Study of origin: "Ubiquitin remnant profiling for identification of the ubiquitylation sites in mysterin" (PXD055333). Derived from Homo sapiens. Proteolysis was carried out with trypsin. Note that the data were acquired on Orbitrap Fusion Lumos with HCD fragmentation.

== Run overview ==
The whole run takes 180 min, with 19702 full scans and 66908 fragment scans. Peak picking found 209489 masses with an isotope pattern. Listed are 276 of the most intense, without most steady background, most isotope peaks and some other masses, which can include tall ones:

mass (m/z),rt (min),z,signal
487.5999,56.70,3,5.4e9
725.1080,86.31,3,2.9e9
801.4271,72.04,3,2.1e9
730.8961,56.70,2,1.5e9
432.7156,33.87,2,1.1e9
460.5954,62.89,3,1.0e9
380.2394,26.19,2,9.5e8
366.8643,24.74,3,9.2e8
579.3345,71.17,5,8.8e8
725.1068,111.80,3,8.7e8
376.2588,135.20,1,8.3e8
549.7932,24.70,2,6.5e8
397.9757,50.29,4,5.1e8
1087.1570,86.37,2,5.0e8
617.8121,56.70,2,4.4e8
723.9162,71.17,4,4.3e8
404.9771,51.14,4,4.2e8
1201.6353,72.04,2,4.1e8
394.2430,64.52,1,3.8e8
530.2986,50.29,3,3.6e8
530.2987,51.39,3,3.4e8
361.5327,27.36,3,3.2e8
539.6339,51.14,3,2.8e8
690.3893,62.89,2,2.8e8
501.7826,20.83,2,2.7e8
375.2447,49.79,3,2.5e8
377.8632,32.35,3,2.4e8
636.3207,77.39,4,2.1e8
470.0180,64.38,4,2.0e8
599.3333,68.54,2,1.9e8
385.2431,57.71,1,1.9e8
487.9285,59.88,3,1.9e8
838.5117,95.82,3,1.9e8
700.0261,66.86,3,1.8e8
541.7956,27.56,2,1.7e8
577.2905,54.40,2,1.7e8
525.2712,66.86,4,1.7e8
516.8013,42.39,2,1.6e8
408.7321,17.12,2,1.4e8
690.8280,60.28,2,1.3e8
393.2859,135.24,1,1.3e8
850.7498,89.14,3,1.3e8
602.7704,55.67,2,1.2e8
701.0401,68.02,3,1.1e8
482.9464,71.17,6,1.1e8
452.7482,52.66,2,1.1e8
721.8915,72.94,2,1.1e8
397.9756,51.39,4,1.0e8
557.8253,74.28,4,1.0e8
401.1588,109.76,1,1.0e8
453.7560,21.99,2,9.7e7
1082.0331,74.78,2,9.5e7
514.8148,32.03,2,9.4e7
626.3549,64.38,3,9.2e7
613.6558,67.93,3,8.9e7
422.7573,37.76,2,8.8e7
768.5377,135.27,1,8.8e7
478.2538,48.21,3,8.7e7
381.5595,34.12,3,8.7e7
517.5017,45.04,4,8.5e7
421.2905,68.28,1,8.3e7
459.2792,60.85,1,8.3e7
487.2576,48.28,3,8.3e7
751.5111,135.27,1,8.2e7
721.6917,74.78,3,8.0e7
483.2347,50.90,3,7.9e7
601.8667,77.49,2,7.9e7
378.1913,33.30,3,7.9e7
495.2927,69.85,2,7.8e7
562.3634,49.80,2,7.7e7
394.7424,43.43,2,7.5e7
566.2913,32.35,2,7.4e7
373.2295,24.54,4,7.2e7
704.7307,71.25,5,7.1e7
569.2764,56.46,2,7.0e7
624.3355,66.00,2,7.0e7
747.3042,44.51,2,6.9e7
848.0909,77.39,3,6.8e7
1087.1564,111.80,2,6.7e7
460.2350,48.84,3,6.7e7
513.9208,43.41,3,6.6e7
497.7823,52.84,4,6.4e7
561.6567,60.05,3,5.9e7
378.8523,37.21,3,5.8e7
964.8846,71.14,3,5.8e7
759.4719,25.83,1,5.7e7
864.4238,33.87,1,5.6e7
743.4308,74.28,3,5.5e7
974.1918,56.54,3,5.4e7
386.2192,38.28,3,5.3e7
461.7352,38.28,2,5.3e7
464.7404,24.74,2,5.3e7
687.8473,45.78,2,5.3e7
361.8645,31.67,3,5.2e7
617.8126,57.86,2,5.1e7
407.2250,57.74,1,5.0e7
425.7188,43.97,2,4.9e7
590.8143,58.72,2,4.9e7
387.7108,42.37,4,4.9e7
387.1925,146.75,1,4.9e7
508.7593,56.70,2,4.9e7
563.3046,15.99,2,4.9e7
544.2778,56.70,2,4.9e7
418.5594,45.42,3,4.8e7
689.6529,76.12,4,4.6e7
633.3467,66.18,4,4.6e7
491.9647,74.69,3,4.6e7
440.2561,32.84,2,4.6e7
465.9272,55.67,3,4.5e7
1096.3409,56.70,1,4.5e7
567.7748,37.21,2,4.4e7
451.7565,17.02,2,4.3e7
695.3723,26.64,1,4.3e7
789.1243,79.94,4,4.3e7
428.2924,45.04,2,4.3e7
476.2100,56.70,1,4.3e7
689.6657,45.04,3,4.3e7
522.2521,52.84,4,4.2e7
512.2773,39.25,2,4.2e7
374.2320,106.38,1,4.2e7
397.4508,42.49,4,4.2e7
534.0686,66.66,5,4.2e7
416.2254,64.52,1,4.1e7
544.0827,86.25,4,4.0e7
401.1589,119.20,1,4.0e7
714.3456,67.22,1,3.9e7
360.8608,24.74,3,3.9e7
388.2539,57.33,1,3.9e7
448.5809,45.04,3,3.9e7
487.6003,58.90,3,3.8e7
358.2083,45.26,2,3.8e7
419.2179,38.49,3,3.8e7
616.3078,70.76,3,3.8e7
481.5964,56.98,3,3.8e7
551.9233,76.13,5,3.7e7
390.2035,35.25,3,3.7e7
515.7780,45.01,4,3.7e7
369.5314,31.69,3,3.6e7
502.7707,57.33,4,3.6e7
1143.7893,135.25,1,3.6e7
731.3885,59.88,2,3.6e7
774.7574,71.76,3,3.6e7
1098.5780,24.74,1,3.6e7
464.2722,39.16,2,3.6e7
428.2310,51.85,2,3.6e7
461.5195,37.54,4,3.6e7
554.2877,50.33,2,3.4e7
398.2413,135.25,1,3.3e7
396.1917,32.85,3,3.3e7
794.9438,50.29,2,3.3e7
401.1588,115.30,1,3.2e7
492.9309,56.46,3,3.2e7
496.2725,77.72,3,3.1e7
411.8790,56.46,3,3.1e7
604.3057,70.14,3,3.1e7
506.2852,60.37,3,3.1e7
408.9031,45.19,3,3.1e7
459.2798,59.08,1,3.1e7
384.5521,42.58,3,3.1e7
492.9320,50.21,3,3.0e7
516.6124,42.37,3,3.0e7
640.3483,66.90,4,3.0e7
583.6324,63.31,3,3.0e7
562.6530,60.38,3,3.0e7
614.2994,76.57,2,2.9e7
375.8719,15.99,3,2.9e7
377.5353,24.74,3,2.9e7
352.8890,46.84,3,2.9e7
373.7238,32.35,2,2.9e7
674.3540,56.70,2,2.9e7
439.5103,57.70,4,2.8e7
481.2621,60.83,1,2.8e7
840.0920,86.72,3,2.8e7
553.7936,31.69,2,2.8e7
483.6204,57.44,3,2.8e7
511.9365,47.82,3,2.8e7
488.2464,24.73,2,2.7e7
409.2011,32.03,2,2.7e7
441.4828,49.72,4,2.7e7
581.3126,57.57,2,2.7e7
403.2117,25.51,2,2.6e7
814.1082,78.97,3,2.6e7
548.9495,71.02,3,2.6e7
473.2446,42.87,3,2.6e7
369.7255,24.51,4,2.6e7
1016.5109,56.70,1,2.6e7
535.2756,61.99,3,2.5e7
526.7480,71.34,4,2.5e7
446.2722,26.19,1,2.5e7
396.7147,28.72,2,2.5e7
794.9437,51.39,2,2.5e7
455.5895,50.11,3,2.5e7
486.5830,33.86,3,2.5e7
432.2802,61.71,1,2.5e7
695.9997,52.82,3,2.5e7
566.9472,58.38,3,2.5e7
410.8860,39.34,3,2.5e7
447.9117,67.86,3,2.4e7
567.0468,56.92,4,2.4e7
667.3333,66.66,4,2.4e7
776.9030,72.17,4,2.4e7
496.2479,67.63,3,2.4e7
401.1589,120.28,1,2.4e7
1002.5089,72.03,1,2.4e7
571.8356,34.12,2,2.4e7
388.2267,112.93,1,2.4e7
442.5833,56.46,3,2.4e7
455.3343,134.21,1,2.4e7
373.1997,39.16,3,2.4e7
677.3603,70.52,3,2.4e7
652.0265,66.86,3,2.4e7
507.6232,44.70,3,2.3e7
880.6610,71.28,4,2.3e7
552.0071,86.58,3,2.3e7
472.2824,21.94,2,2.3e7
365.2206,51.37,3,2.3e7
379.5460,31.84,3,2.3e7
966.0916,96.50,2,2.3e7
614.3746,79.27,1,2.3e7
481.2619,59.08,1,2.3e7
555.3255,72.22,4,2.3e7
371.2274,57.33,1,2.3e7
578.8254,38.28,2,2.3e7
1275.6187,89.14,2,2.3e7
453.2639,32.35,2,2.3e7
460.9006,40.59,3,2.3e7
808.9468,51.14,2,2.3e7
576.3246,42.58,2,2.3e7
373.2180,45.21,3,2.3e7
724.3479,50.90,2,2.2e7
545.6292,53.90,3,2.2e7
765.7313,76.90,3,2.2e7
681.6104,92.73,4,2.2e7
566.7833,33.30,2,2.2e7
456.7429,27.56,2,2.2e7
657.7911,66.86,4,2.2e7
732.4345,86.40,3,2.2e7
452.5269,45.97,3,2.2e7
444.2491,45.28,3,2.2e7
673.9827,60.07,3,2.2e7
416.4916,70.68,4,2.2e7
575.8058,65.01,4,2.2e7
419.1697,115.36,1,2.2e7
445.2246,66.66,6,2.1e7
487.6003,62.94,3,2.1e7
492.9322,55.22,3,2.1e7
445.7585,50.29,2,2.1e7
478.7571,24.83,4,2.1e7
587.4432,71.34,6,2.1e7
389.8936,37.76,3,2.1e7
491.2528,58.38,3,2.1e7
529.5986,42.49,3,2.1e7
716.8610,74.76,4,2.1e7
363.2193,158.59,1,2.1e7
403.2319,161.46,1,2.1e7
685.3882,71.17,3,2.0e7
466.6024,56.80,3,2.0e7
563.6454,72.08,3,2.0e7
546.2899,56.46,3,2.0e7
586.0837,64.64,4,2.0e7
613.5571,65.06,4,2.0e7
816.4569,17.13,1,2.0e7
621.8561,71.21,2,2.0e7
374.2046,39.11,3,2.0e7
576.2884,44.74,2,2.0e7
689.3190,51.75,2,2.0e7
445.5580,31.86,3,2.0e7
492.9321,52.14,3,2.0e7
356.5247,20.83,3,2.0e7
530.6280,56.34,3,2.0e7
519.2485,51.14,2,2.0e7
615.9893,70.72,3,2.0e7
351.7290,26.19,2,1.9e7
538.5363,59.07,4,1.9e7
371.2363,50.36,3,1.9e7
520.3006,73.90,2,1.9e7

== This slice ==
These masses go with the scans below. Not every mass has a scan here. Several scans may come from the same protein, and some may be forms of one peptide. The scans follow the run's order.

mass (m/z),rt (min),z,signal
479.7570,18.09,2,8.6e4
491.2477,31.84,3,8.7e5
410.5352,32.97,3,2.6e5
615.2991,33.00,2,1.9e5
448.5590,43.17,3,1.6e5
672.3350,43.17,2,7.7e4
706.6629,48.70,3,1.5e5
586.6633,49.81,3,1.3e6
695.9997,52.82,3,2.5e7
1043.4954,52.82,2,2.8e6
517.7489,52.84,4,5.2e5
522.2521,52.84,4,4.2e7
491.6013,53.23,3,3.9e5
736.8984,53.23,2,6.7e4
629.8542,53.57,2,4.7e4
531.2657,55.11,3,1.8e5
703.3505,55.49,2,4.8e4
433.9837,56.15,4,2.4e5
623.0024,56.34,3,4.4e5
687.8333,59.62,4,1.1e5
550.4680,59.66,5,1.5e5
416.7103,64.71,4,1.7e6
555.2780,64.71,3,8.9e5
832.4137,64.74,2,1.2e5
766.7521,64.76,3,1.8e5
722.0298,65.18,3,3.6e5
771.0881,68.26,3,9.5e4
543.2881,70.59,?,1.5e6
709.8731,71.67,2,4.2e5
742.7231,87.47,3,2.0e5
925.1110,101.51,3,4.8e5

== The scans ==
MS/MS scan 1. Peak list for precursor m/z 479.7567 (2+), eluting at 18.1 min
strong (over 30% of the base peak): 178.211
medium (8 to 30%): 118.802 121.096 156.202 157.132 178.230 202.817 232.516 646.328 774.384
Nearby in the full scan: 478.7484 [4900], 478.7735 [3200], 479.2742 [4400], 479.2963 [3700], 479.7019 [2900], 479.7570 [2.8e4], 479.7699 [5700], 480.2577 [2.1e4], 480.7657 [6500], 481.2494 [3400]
Interpretation: AIQNK[GG]DR, likely, 80%
From: SERPINE1 mRNA-binding protein 1 (SERBP1, Q8NC51), if the peptide is right
What each peak is: a2 (157.132), y4 (646.328), y5 (774.384)

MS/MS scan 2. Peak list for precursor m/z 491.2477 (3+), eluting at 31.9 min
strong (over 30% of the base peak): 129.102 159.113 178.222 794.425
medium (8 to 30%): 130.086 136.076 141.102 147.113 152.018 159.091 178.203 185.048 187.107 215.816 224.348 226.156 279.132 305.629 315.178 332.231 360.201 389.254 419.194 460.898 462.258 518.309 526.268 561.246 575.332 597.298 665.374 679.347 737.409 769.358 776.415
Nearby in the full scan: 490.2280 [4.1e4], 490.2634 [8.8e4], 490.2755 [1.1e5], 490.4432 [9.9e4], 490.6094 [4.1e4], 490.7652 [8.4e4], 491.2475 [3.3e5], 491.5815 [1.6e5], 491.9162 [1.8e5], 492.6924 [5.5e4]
Interpretation: KPNEGADGQWK[GG]K, confident, 99%
From: SERPINE1 mRNA-binding protein 1 (SERBP1, Q8NC51)
What each peak is: y1-H2O (129.102), y1-NH3 (130.086), y1 (147.113), immonium W (159.091), b2 (226.156), y2 (389.254), b5 (526.268), y3 (575.332), b6 (597.298), b8 (769.358)

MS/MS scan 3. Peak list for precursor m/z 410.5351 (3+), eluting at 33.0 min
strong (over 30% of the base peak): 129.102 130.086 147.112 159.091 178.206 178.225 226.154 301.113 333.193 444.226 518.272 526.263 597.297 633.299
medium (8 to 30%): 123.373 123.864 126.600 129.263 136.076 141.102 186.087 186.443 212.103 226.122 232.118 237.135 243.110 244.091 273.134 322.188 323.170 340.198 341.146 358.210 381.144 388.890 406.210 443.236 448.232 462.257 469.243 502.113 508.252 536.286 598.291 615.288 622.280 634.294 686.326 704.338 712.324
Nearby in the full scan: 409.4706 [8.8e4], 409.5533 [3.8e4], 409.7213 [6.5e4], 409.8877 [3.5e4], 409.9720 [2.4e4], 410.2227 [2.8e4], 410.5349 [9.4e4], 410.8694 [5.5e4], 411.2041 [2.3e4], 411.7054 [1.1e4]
Compared with scan 2, the neutral mass is about 242.14 Da lighter. The peaks in common include that scan's b2, b5, b6 and y1. Moved by the same mass: scan 2's y3 to 333.193 (y2 here).
Interpretation: KPNEGADGQWK, confident, 99%
From: SERPINE1 mRNA-binding protein 1 (SERBP1, Q8NC51)
What each peak is: y1-H2O (129.102), y1-NH3 (130.086), y1 (147.112), immonium W (159.091), internal GQ (186.087), internal PN (212.103), b2 (226.154), internal NE (244.091), internal NEG (301.113), b3-H2O (322.188), b3-NH3 (323.170), y2 (333.193), b3 (340.198), internal PNE (341.146), y3-NH3 (444.226), b4 (469.243), b5-H2O (508.252), y4 (518.272), b5 (526.263), b6 (597.297), y5-H2O (615.288), y5 (633.299), y6-H2O (686.326), y6 (704.338), b7 (712.324)

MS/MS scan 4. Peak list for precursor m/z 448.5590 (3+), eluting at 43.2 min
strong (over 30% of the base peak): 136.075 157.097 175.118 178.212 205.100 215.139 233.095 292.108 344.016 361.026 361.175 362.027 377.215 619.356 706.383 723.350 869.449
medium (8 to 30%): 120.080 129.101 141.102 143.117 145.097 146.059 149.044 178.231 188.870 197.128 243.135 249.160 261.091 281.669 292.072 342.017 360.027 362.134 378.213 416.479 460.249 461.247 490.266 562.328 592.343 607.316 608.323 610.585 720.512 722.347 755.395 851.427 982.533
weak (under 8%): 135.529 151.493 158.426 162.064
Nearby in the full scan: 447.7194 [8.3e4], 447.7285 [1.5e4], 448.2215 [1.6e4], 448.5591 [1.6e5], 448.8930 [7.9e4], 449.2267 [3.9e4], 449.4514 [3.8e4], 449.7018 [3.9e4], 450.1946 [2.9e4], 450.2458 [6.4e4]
Interpretation: TMEIYSK[GG]TTR, confident, 99%
From: Replication factor C subunit 2 (RFC2, P35250)
What each peak is: immonium Y (136.075), y1 (175.118), a2 (205.100), b2 (233.095), b3 (362.134), y3 (377.215), y4 (619.356), y5 (706.383), y6-H2O (851.427), y6 (869.449), y7 (982.533)

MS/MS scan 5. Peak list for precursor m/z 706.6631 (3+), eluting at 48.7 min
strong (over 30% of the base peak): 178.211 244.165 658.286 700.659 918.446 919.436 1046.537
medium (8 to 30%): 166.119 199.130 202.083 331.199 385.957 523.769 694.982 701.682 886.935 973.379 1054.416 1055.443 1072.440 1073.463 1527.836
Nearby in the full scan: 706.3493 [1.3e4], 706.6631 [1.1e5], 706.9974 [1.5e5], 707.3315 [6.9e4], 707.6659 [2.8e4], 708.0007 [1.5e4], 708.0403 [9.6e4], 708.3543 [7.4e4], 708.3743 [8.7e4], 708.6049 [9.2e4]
Interpretation: GGSGSHNW[Dioxidation]GTVKDELTESPK, unlikely, 35%
From: SERPINE1 mRNA-binding protein 1 (SERBP1, Q8NC51), if the peptide is right
What each peak is: b3 (202.083), y2 (244.165), y3 (331.199), y9++ (523.769), b13++ (658.286), p-H2O+++ (700.659), y15++ (886.935), y8 (918.446), b10 (973.379), y9 (1046.537), b11-H2O (1054.416), b11 (1072.440)

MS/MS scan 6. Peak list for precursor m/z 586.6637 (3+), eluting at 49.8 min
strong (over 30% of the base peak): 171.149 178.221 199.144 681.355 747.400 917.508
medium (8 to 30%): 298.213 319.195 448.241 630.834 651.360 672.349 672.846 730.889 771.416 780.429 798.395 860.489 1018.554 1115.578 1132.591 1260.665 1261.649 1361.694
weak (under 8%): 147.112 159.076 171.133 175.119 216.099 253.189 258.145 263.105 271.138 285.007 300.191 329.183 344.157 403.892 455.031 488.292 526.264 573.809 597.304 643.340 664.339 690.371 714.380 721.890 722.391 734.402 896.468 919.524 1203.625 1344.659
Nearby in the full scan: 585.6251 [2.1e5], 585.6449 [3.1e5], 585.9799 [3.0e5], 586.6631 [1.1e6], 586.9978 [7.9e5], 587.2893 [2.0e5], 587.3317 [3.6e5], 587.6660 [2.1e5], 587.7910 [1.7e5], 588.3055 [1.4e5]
Interpretation: VVVVTGANTGIGK[GG]ETAK, confident, 99%
From: Retinol dehydrogenase 11 (RDH11, Q8TC12)
What each peak is: y1 (147.112), internal TG (159.076), a2 (171.149), b2 (199.144), internal NT (216.099), internal VTG (258.145), b3 (298.213), internal VVT (300.191), y3 (319.195), internal VTGA (329.183), internal TGAN (344.157), y4 (448.241), y12++ (630.834), y13-H2O++ (672.349), y13-NH3++ (672.846), y13++ (681.355), y5 (690.371), y14-H2O++ (721.890), y14-H2O++ isotope (722.391), y14++ (730.889), y6 (747.400), y15-H2O++ (771.416), y15++ (780.429), y7 (860.489), y8 (917.508), y9 (1018.554), y10-NH3 (1115.578), y10 (1132.591), y11 (1203.625), y12 (1260.665), y13-NH3 (1344.659), y13 (1361.694)

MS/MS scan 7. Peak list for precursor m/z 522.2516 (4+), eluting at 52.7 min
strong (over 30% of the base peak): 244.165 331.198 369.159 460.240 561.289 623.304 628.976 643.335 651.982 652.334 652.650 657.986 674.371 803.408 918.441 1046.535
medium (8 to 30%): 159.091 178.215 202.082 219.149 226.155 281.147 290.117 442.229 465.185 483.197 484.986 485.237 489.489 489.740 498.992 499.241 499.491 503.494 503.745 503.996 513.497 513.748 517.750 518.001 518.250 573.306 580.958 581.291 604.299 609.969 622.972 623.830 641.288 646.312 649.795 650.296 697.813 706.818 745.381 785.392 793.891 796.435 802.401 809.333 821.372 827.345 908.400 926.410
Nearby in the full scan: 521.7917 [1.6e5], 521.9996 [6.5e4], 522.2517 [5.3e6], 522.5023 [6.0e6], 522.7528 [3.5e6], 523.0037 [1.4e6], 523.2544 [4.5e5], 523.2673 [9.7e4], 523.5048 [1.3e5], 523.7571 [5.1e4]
Interpretation: GGSGSHNWGTVKDELTESPK, confident, 99%
From: SERPINE1 mRNA-binding protein 1 (SERBP1, Q8NC51)
What each peak is: immonium W (159.091), b3 (202.082), y2-H2O (226.155), y2 (244.165), y5++ (281.147), b7-H2O++ (290.117), y3 (331.198), y4-H2O (442.229), y4 (460.240), b6-H2O (465.185), b6 (483.197), p-H2O++++ (517.750), p-H2O++++ isotope (518.001), p-H2O++++ 2nd isotope (518.250), y5 (561.289), y10++ (573.306), y15+++ (580.958), y15+++ isotope (581.291), y16+++ (609.969), y11++ (623.830), y17+++ (628.976), y12-H2O++ (643.335), y12++ (652.334), y18+++ (657.986), y6 (674.371), b14-H2O++ (697.813), b14++ (706.818), y13++ (745.381), y14-NH3++ (793.891), y14++ (802.401), y7 (803.408), y8 (918.441), y9 (1046.535)

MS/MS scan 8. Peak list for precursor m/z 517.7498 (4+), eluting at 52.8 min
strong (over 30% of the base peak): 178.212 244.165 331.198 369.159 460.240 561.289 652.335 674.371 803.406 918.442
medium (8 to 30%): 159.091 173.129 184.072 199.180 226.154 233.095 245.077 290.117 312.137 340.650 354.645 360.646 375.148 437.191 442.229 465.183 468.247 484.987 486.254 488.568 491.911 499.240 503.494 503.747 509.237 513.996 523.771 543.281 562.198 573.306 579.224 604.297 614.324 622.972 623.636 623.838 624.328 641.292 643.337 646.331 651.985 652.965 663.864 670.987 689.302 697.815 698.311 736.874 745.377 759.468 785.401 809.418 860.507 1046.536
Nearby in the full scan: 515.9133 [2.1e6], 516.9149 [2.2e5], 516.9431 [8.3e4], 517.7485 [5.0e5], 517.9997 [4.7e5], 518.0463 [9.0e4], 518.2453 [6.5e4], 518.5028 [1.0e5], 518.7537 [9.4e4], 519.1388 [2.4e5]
Interpretation: GGSGS[Dehydrated]HNWGTVKDELTESPK, possible, 45%; GGS[Dehydrated]GSHNWGTVKDELTESPK, possible, 40%
Localization is not certain.
From: SERPINE1 mRNA-binding protein 1 (SERBP1, Q8NC51)
What each peak is (first sequence): immonium W (159.091), b3-H2O (184.072), y2-H2O (226.154), b6++ (233.095), y2 (244.165), internal DE (245.077), b7++ (290.117), y3 (331.198), a6 (437.191), y4-H2O (442.229), y4 (460.240), b6 (465.183), internal KDEL (486.254), y19++++ (503.494), y19++++ isotope (503.747), y9++ (523.771), y5-H2O (543.281), y5 (561.289), b7-NH3 (562.198), y10++ (573.306), b7 (579.224), y17+++ (622.972), y11++ (623.838), b19+++ (641.292), y12-H2O++ (643.337), y18+++ (651.985), y12++ (652.335), y19+++ (670.987), y6 (674.371), b14-NH3++ (689.302), b14++ (697.815), b14++ isotope (698.311), y13-NH3++ (736.874), y13++ (745.377), y7-H2O (785.401), y7 (803.406), y8 (918.442), y9 (1046.536)

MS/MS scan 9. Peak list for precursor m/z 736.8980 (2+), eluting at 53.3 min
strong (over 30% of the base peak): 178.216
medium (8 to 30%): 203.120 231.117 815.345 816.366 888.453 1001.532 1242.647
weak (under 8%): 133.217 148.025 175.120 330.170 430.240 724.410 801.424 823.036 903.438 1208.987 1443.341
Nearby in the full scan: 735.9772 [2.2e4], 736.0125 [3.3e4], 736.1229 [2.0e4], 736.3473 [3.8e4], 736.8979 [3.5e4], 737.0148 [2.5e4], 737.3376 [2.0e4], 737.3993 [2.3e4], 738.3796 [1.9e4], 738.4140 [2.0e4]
Interpretation: MVLQLSK[GG]EPSAR, confident, 99%
From: CCR4-NOT transcription complex subunit 9 (CNOT9, Q92600)
What each peak is: y1 (175.120), a2 (203.120), b2 (231.117), y4 (430.240), y6 (801.424), y7 (888.453), y8 (1001.532)

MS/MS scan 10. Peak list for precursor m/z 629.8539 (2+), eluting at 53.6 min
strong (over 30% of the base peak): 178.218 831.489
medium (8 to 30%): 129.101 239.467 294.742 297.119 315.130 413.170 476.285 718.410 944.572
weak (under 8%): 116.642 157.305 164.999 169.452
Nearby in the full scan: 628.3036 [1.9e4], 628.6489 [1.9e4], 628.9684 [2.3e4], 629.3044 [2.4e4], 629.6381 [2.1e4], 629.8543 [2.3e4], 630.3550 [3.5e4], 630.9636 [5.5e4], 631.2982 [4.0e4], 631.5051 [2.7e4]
Interpretation: ENALLELSK[GG]K, probable, 90%
From: CCR4-NOT transcription complex subunit 9 (CNOT9, Q92600)
What each peak is: y1-H2O (129.101), b3-H2O (297.119), b3 (315.130), y3 (476.285), y5 (718.410), y6 (831.489), y7 (944.572)

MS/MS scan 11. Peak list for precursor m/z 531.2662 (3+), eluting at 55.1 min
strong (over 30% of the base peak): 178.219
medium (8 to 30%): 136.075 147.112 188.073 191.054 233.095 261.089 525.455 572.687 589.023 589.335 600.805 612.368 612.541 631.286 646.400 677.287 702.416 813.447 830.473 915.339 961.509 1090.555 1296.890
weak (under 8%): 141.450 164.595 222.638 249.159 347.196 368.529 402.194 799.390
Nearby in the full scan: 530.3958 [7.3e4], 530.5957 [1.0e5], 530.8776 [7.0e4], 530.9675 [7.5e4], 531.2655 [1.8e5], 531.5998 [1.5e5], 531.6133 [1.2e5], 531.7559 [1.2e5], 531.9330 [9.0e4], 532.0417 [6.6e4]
Interpretation: MEIQEMQLK[GG]EAK, likely, 65%; MELQEMQLK[GG]EAK, unlikely, 30%
These differ only by I and L, which have the same mass.
From: Tropomyosin alpha-4 chain (TPM4, P67936) (or a close relative)
What each peak is (first sequence): y1 (147.112), a2 (233.095), b2 (261.089), y3 (347.196), y4 (589.335), y9-H2O++ (600.805), b5 (631.286), y5 (702.416), y6-NH3 (813.447), y6 (830.473), y7 (961.509), y8 (1090.555)

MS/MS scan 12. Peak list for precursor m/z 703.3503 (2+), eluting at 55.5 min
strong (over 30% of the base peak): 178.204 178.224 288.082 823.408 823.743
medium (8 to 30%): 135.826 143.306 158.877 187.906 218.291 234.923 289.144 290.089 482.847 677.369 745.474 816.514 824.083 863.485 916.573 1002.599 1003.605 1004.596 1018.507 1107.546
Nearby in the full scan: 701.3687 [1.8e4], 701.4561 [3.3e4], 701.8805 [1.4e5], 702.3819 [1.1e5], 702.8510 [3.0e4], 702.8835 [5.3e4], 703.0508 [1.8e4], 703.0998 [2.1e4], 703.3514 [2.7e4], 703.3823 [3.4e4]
Interpretation: not identified

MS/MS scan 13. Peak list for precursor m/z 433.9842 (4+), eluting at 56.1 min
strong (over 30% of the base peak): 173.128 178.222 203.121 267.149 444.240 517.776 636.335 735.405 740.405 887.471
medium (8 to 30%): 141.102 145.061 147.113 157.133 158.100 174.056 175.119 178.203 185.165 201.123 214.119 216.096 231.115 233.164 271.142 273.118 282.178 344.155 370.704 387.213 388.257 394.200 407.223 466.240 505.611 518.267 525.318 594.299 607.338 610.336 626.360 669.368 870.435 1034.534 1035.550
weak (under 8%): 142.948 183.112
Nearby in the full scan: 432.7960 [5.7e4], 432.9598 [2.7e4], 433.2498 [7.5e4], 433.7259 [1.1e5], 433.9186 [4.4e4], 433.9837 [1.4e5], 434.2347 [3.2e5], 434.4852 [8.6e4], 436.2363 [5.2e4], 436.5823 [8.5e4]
Interpretation: GSQALK[GG]FFNTHQLK, confident, 99%
From: E3 ubiquitin-protein ligase TRIP12 (TRIP12, Q14669)
What each peak is: b2 (145.061), y1 (147.113), b3 (273.118), b4 (344.155), y6++ (370.704), y3 (388.257), y7++ (444.240), y8++ (517.776), y4 (525.318), y5 (626.360), y6 (740.405), y7-NH3 (870.435), y7 (887.471), y8 (1034.534)

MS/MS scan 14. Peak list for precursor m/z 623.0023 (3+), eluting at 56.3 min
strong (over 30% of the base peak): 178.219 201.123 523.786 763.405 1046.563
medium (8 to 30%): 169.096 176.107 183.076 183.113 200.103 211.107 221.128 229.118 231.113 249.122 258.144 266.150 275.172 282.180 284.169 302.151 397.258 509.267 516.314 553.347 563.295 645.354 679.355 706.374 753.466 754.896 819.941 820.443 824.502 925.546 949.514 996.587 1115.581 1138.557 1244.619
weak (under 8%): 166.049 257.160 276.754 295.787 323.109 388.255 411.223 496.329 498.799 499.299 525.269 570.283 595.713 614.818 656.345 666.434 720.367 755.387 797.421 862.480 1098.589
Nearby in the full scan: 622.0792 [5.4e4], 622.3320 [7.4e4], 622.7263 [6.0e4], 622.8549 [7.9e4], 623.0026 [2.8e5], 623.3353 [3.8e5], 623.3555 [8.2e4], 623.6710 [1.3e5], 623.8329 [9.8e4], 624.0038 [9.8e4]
Interpretation: EVLPALENNK[GG]EQIQK, confident, 99%
From: Prefoldin subunit 2 (PFDN2, Q9UHV9)
What each peak is: a2 (201.123), b2-H2O (211.107), b2 (229.118), y2-H2O (257.160), y2-NH3 (258.144), y2 (275.172), internal LPA (282.180), y3 (388.255), internal PALE (411.223), y12+++ (509.267), y4 (516.314), internal PALEN (525.269), y5 (645.354), y10++ (679.355), y12-NH3++ (754.896), y12++ (763.405), y13++ (819.941), y13++ isotope (820.443), y8 (1115.581), y9 (1244.619)

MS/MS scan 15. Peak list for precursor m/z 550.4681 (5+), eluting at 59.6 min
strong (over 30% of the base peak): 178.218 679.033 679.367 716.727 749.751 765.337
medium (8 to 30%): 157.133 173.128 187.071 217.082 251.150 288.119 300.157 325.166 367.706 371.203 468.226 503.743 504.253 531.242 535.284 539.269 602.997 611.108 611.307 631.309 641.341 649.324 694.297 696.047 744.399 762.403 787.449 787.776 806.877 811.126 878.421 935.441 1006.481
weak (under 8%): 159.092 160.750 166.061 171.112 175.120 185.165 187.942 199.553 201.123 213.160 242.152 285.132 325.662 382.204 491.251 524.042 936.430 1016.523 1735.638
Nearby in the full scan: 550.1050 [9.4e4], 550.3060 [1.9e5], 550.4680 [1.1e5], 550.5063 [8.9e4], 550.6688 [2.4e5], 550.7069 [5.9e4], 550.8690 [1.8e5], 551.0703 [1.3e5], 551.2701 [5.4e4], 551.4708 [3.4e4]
Interpretation: IHFHNLQGEK[GG]FYNAGLAYC[Carbamidomethyl]HSK, confident, 99%
From: Retinol dehydrogenase 11 (RDH11, Q8TC12)
What each peak is: internal AGL (242.152), b2 (251.150), b5++ (325.166), y3 (371.203), y8++ (468.226), y9++ (503.743), y4 (531.242), b4 (535.284), b5-H2O (631.309), b5 (649.324), y5 (694.297), b6-H2O (744.399), b6 (762.403), y6 (765.337), y7 (878.421), y8 (935.441), y9 (1006.481)

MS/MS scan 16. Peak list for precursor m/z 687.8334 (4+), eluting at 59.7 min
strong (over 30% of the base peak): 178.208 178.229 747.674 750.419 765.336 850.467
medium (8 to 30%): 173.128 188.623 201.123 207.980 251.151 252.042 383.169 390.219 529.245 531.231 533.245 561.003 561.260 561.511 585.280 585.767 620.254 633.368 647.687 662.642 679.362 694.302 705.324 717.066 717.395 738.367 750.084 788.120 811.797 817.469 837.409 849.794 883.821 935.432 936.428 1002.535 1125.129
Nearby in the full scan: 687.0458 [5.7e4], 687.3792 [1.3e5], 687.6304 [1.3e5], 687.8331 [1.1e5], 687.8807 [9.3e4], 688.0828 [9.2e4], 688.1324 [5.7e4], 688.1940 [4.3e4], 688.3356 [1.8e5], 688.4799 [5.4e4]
The same neutral mass as scan 15, in a different charge state and at about the same time. Shared peaks include scan 15's b2, y4, y5, y6 and y8.
Interpretation: IHFHNLQGEK[GG]FYNAGLAYC[Carbamidomethyl]HSK, possible, 60%
From: Retinol dehydrogenase 11 (RDH11, Q8TC12), if the peptide is right
What each peak is: b2 (251.151), y6++ (383.169), y4 (531.231), y5 (694.302), y6 (765.336), y8 (935.432)

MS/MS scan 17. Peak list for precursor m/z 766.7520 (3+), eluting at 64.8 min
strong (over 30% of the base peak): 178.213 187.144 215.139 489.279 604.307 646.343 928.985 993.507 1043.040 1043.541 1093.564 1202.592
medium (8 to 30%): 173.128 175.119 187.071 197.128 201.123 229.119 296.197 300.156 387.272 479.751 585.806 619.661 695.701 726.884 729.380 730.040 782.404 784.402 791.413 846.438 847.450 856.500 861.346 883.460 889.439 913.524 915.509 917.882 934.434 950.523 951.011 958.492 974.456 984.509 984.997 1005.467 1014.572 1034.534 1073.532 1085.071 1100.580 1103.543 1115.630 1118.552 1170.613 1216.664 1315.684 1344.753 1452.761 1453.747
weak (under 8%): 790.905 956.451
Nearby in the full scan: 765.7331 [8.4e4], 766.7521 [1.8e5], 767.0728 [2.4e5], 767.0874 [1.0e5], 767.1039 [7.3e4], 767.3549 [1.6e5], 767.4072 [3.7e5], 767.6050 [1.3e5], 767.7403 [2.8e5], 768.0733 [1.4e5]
Interpretation: GELVAK[GG]EIQTTTGNQQVLVR, probable, 90%
From: Retinol dehydrogenase 11 (RDH11, Q8TC12)
What each peak is: y1 (175.119), b2 (187.071), b3 (300.156), y3 (387.272), y7 (856.500), y8 (913.524), y16++ (950.523), y9 (1014.572), y11 (1216.664)

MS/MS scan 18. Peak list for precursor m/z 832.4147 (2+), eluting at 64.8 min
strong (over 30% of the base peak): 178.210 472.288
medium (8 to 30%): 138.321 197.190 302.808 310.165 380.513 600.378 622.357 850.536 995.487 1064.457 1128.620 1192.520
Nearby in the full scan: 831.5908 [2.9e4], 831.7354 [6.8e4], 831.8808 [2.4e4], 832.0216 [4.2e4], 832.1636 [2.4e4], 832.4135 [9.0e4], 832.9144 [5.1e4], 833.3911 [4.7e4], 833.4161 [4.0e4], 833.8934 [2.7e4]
Interpretation: GGFC[Carbamidomethyl]NFMHLKPISR, probable, 90%
From: Splicing factor U2AF 35 kDa subunit (U2AF1, Q01081)
What each peak is: y4 (472.288), y5 (600.378), y7 (850.536), b9 (1064.457), y9 (1128.620), b10 (1192.520)

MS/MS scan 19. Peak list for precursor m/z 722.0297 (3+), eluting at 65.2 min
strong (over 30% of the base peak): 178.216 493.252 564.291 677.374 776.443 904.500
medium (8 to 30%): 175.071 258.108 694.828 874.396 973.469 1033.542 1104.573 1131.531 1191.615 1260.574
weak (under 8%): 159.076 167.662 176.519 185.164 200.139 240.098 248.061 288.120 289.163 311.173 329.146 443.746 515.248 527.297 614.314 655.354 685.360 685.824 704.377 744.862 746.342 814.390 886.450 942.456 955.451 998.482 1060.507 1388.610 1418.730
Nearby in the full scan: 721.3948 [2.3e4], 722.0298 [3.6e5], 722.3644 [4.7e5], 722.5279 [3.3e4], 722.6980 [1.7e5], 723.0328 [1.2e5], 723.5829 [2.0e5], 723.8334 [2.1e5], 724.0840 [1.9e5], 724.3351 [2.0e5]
Interpretation: SSGSGAGK[GG]GAVSAEQVIAGFNR, confident, 99%
From: Prefoldin subunit 2 (PFDN2, Q9UHV9)
What each peak is: internal SA (159.076), b2 (175.071), internal EQ-H2O (240.098), internal EQ (258.108), internal SAE (288.120), y2 (289.163), internal AEQ (329.146), y4 (493.252), y5 (564.291), y6 (677.374), b15-H2O++ (685.824), b15++ (694.828), b8 (746.342), y7 (776.443), b10 (874.396), y17-NH3++ (886.450), y8 (904.500), b11-H2O (955.451), b11 (973.469), y9 (1033.542), b12 (1060.507), y10 (1104.573), b13 (1131.531), y11 (1191.615), b14 (1260.574), y14 (1418.730)

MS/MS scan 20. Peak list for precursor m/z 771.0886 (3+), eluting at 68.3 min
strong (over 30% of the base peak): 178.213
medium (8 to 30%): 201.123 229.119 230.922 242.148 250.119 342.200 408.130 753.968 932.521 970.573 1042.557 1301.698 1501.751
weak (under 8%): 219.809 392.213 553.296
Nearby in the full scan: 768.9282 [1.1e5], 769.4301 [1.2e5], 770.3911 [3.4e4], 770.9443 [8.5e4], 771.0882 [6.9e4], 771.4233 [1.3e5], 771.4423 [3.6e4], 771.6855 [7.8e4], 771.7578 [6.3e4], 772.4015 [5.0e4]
Interpretation: EVIDLLKPDQVEGIQK[GG]SGTK, possible, 55%
From: Kinectin (KTN1, Q86UP2), if the peptide is right
What each peak is: a2 (201.123), b2 (229.119), b3 (342.200), y4 (392.213), y8 (932.521)

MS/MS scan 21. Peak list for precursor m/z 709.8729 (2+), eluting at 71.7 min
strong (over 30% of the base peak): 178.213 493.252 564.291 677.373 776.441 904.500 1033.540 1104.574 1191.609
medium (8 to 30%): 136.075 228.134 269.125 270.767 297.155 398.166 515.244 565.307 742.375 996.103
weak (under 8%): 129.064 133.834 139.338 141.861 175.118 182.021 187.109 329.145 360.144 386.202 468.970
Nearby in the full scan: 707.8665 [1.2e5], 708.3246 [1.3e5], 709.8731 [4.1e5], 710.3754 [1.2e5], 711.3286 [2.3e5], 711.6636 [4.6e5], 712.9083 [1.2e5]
Relative to scan 19, the neutral mass is about 745.34 Da lighter. Recurring here: scan 19's y4, y5, y6, y7, y8, y9, y10 and y11. Moved by the same mass: scan 19's b10 to 129.064 (b2 here), b11 to 228.134 (b3 here), b13 to 386.202 (b5 here), b14 to 515.244 (b6 here).
Interpretation: GAVSAEQVIAGFNR, confident, 99%
From: Prefoldin subunit 2 (PFDN2, Q9UHV9)
What each peak is: b2 (129.064), y1 (175.118), internal VS (187.109), b3 (228.134), b4-H2O (297.155), internal AEQ (329.145), b5 (386.202), y4 (493.252), b6 (515.244), y5 (564.291), y6 (677.373), b8 (742.375), y7 (776.441), y8 (904.500), y9 (1033.540), y10 (1104.574), y11 (1191.609)

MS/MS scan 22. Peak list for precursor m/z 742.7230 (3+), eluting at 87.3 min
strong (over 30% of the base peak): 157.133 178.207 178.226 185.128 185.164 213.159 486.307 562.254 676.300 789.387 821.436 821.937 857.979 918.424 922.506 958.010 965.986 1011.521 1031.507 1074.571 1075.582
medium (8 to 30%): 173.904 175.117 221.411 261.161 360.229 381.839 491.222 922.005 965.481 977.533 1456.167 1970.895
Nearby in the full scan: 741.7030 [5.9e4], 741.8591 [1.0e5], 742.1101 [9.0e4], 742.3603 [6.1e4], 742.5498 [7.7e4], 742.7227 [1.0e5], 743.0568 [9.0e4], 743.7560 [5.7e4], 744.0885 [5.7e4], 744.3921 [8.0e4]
Interpretation: ALLGPALK[GG]DAMLELNASNDR, probable, 90%
From: Replication factor C subunit 2 (RFC2, P35250)
What each peak is: a2 (157.133), y1 (175.117), b2 (185.128), y4 (491.222), y5 (562.254), y6 (676.300), y7 (789.387), y8 (918.424), y9 (1031.507)

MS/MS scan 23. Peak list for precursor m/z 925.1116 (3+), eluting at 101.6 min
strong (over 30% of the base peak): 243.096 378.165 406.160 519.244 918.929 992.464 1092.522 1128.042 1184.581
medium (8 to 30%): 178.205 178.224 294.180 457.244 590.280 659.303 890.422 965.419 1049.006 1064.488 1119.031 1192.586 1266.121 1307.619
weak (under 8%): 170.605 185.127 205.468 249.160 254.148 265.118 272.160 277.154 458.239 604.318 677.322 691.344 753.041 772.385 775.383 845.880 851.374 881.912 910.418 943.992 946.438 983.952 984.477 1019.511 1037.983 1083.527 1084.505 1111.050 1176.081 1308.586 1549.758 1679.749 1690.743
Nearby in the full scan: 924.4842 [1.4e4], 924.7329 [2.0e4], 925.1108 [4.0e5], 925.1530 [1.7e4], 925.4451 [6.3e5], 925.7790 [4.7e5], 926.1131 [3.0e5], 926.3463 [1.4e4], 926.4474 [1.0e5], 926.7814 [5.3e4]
Interpretation: [Acetyl]-AEYLASIFGTEK[GG]DKVNC[Carbamidomethyl]SFYFK, confident, 98%
From: Splicing factor U2AF 35 kDa subunit (U2AF1, Q01081) (or a close relative)
What each peak is: internal LA (185.127), b2 (243.096), internal LAS-H2O (254.148), internal LAS (272.160), y2-NH3 (277.154), y2 (294.180), a3 (378.165), b3 (406.160), y3 (457.244), b4 (519.244), b5 (590.280), y4 (604.318), b6-H2O (659.303), b6 (677.322), y5 (691.344), b7-H2O (772.385), y11++ (775.383), y6 (851.374), y13-NH3++ (881.912), y13++ (890.422), y14-NH3++ (910.418), y14++ (918.929), y7 (965.419), y15-NH3++ (983.952), y15++ (992.464), y16++ (1049.006), y8 (1064.488), y17-H2O++ (1083.527), y17++ (1092.522), y18-H2O++ (1119.031), y18++ (1128.042), y19-NH3++ (1176.081), y19++ (1184.581), y9 (1192.586), y20++ (1266.121), y10 (1307.619), y11 (1549.758)

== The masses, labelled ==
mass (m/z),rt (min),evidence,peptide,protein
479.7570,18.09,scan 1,AIQNK[GG]DR (uncertain),"SERBP1, if the peptide is right"
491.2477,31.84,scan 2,KPNEGADGQWK[GG]K,SERBP1
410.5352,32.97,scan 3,KPNEGADGQWK,SERBP1
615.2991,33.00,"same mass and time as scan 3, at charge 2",KPNEGADGQWK,SERBP1
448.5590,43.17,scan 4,TMEIYSK[GG]TTR,RFC2
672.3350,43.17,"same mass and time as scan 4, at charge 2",TMEIYSK[GG]TTR,RFC2
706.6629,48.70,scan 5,GGSGSHNW[Dioxidation]GTVKDELTESPK (only a guess),"SERBP1, if the peptide is right"
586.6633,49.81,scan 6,VVVVTGANTGIGK[GG]ETAK,RDH11
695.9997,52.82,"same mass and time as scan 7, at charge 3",GGSGSHNWGTVKDELTESPK,SERBP1
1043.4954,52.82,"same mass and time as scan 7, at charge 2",GGSGSHNWGTVKDELTESPK,SERBP1
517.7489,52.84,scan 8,GGSGS[Dehydrated]HNWGTVKDELTESPK (site uncertain),SERBP1
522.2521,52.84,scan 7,GGSGSHNWGTVKDELTESPK,SERBP1
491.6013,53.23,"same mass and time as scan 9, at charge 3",MVLQLSK[GG]EPSAR,CNOT9
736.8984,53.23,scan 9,MVLQLSK[GG]EPSAR,CNOT9
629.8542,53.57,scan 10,ENALLELSK[GG]K,CNOT9
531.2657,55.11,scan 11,MEIQEMQLK[GG]EAK (I or L uncertain),TPM4 (or a close relative)
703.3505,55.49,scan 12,unknown,-
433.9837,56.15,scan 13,GSQALK[GG]FFNTHQLK,TRIP12
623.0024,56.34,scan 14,EVLPALENNK[GG]EQIQK,PFDN2
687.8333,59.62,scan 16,IHFHNLQGEK[GG]FYNAGLAYC[Carbamidomethyl]HSK (uncertain),"RDH11, if the peptide is right"
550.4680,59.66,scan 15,IHFHNLQGEK[GG]FYNAGLAYC[Carbamidomethyl]HSK,RDH11
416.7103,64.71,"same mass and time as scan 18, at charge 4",GGFC[Carbamidomethyl]NFMHLKPISR,U2AF1
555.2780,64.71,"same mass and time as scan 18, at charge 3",GGFC[Carbamidomethyl]NFMHLKPISR,U2AF1
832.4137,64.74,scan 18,GGFC[Carbamidomethyl]NFMHLKPISR,U2AF1
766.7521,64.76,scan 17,GELVAK[GG]EIQTTTGNQQVLVR,RDH11
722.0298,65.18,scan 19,SSGSGAGK[GG]GAVSAEQVIAGFNR,PFDN2
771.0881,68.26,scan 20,EVIDLLKPDQVEGIQK[GG]SGTK (uncertain),"KTN1, if the peptide is right"
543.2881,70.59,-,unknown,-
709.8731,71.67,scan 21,GAVSAEQVIAGFNR,PFDN2
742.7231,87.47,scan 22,ALLGPALK[GG]DAMLELNASNDR,RFC2
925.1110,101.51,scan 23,[Acetyl]-AEYLASIFGTEK[GG]DKVNC[Carbamidomethyl]SFYFK,U2AF1 (or a close relative)

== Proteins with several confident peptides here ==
- Scans 2, 3, 7 and 8: 3 peptides of SERPINE1 mRNA-binding protein 1 (SERBP1, Q8NC51). These scans cover residues 217-236 and 310-321 of its 408 residues. Scans 1 and 5 may belong here too.
- Scans 4 and 22: 2 peptides of Replication factor C subunit 2 (RFC2, P35250). These scans cover residues 92-111 and 157-166 of its 354 residues.
- Scans 6, 15 and 17: 3 peptides of Retinol dehydrogenase 11 (RDH11, Q8TC12). These scans cover residues 43-59, 78-97 and 185-206 of its 318 residues. Scan 16 may belong here too.
- Scans 9 and 10: 2 peptides of CCR4-NOT transcription complex subunit 9 (CNOT9, Q92600). These scans cover residues 36-45 and 216-227 of its 299 residues.
- Scans 14, 19 and 21: 3 peptides of Prefoldin subunit 2 (PFDN2, Q9UHV9). These scans cover residues 11-32 and 85-99 of its 154 residues.
- Scans 18 and 23: 2 peptides of Splicing factor U2AF 35 kDa subunit (U2AF1, Q01081). These scans cover residues 2-23 and 166-179 of its 240 residues. 1 of the peptides could also come from a close relative.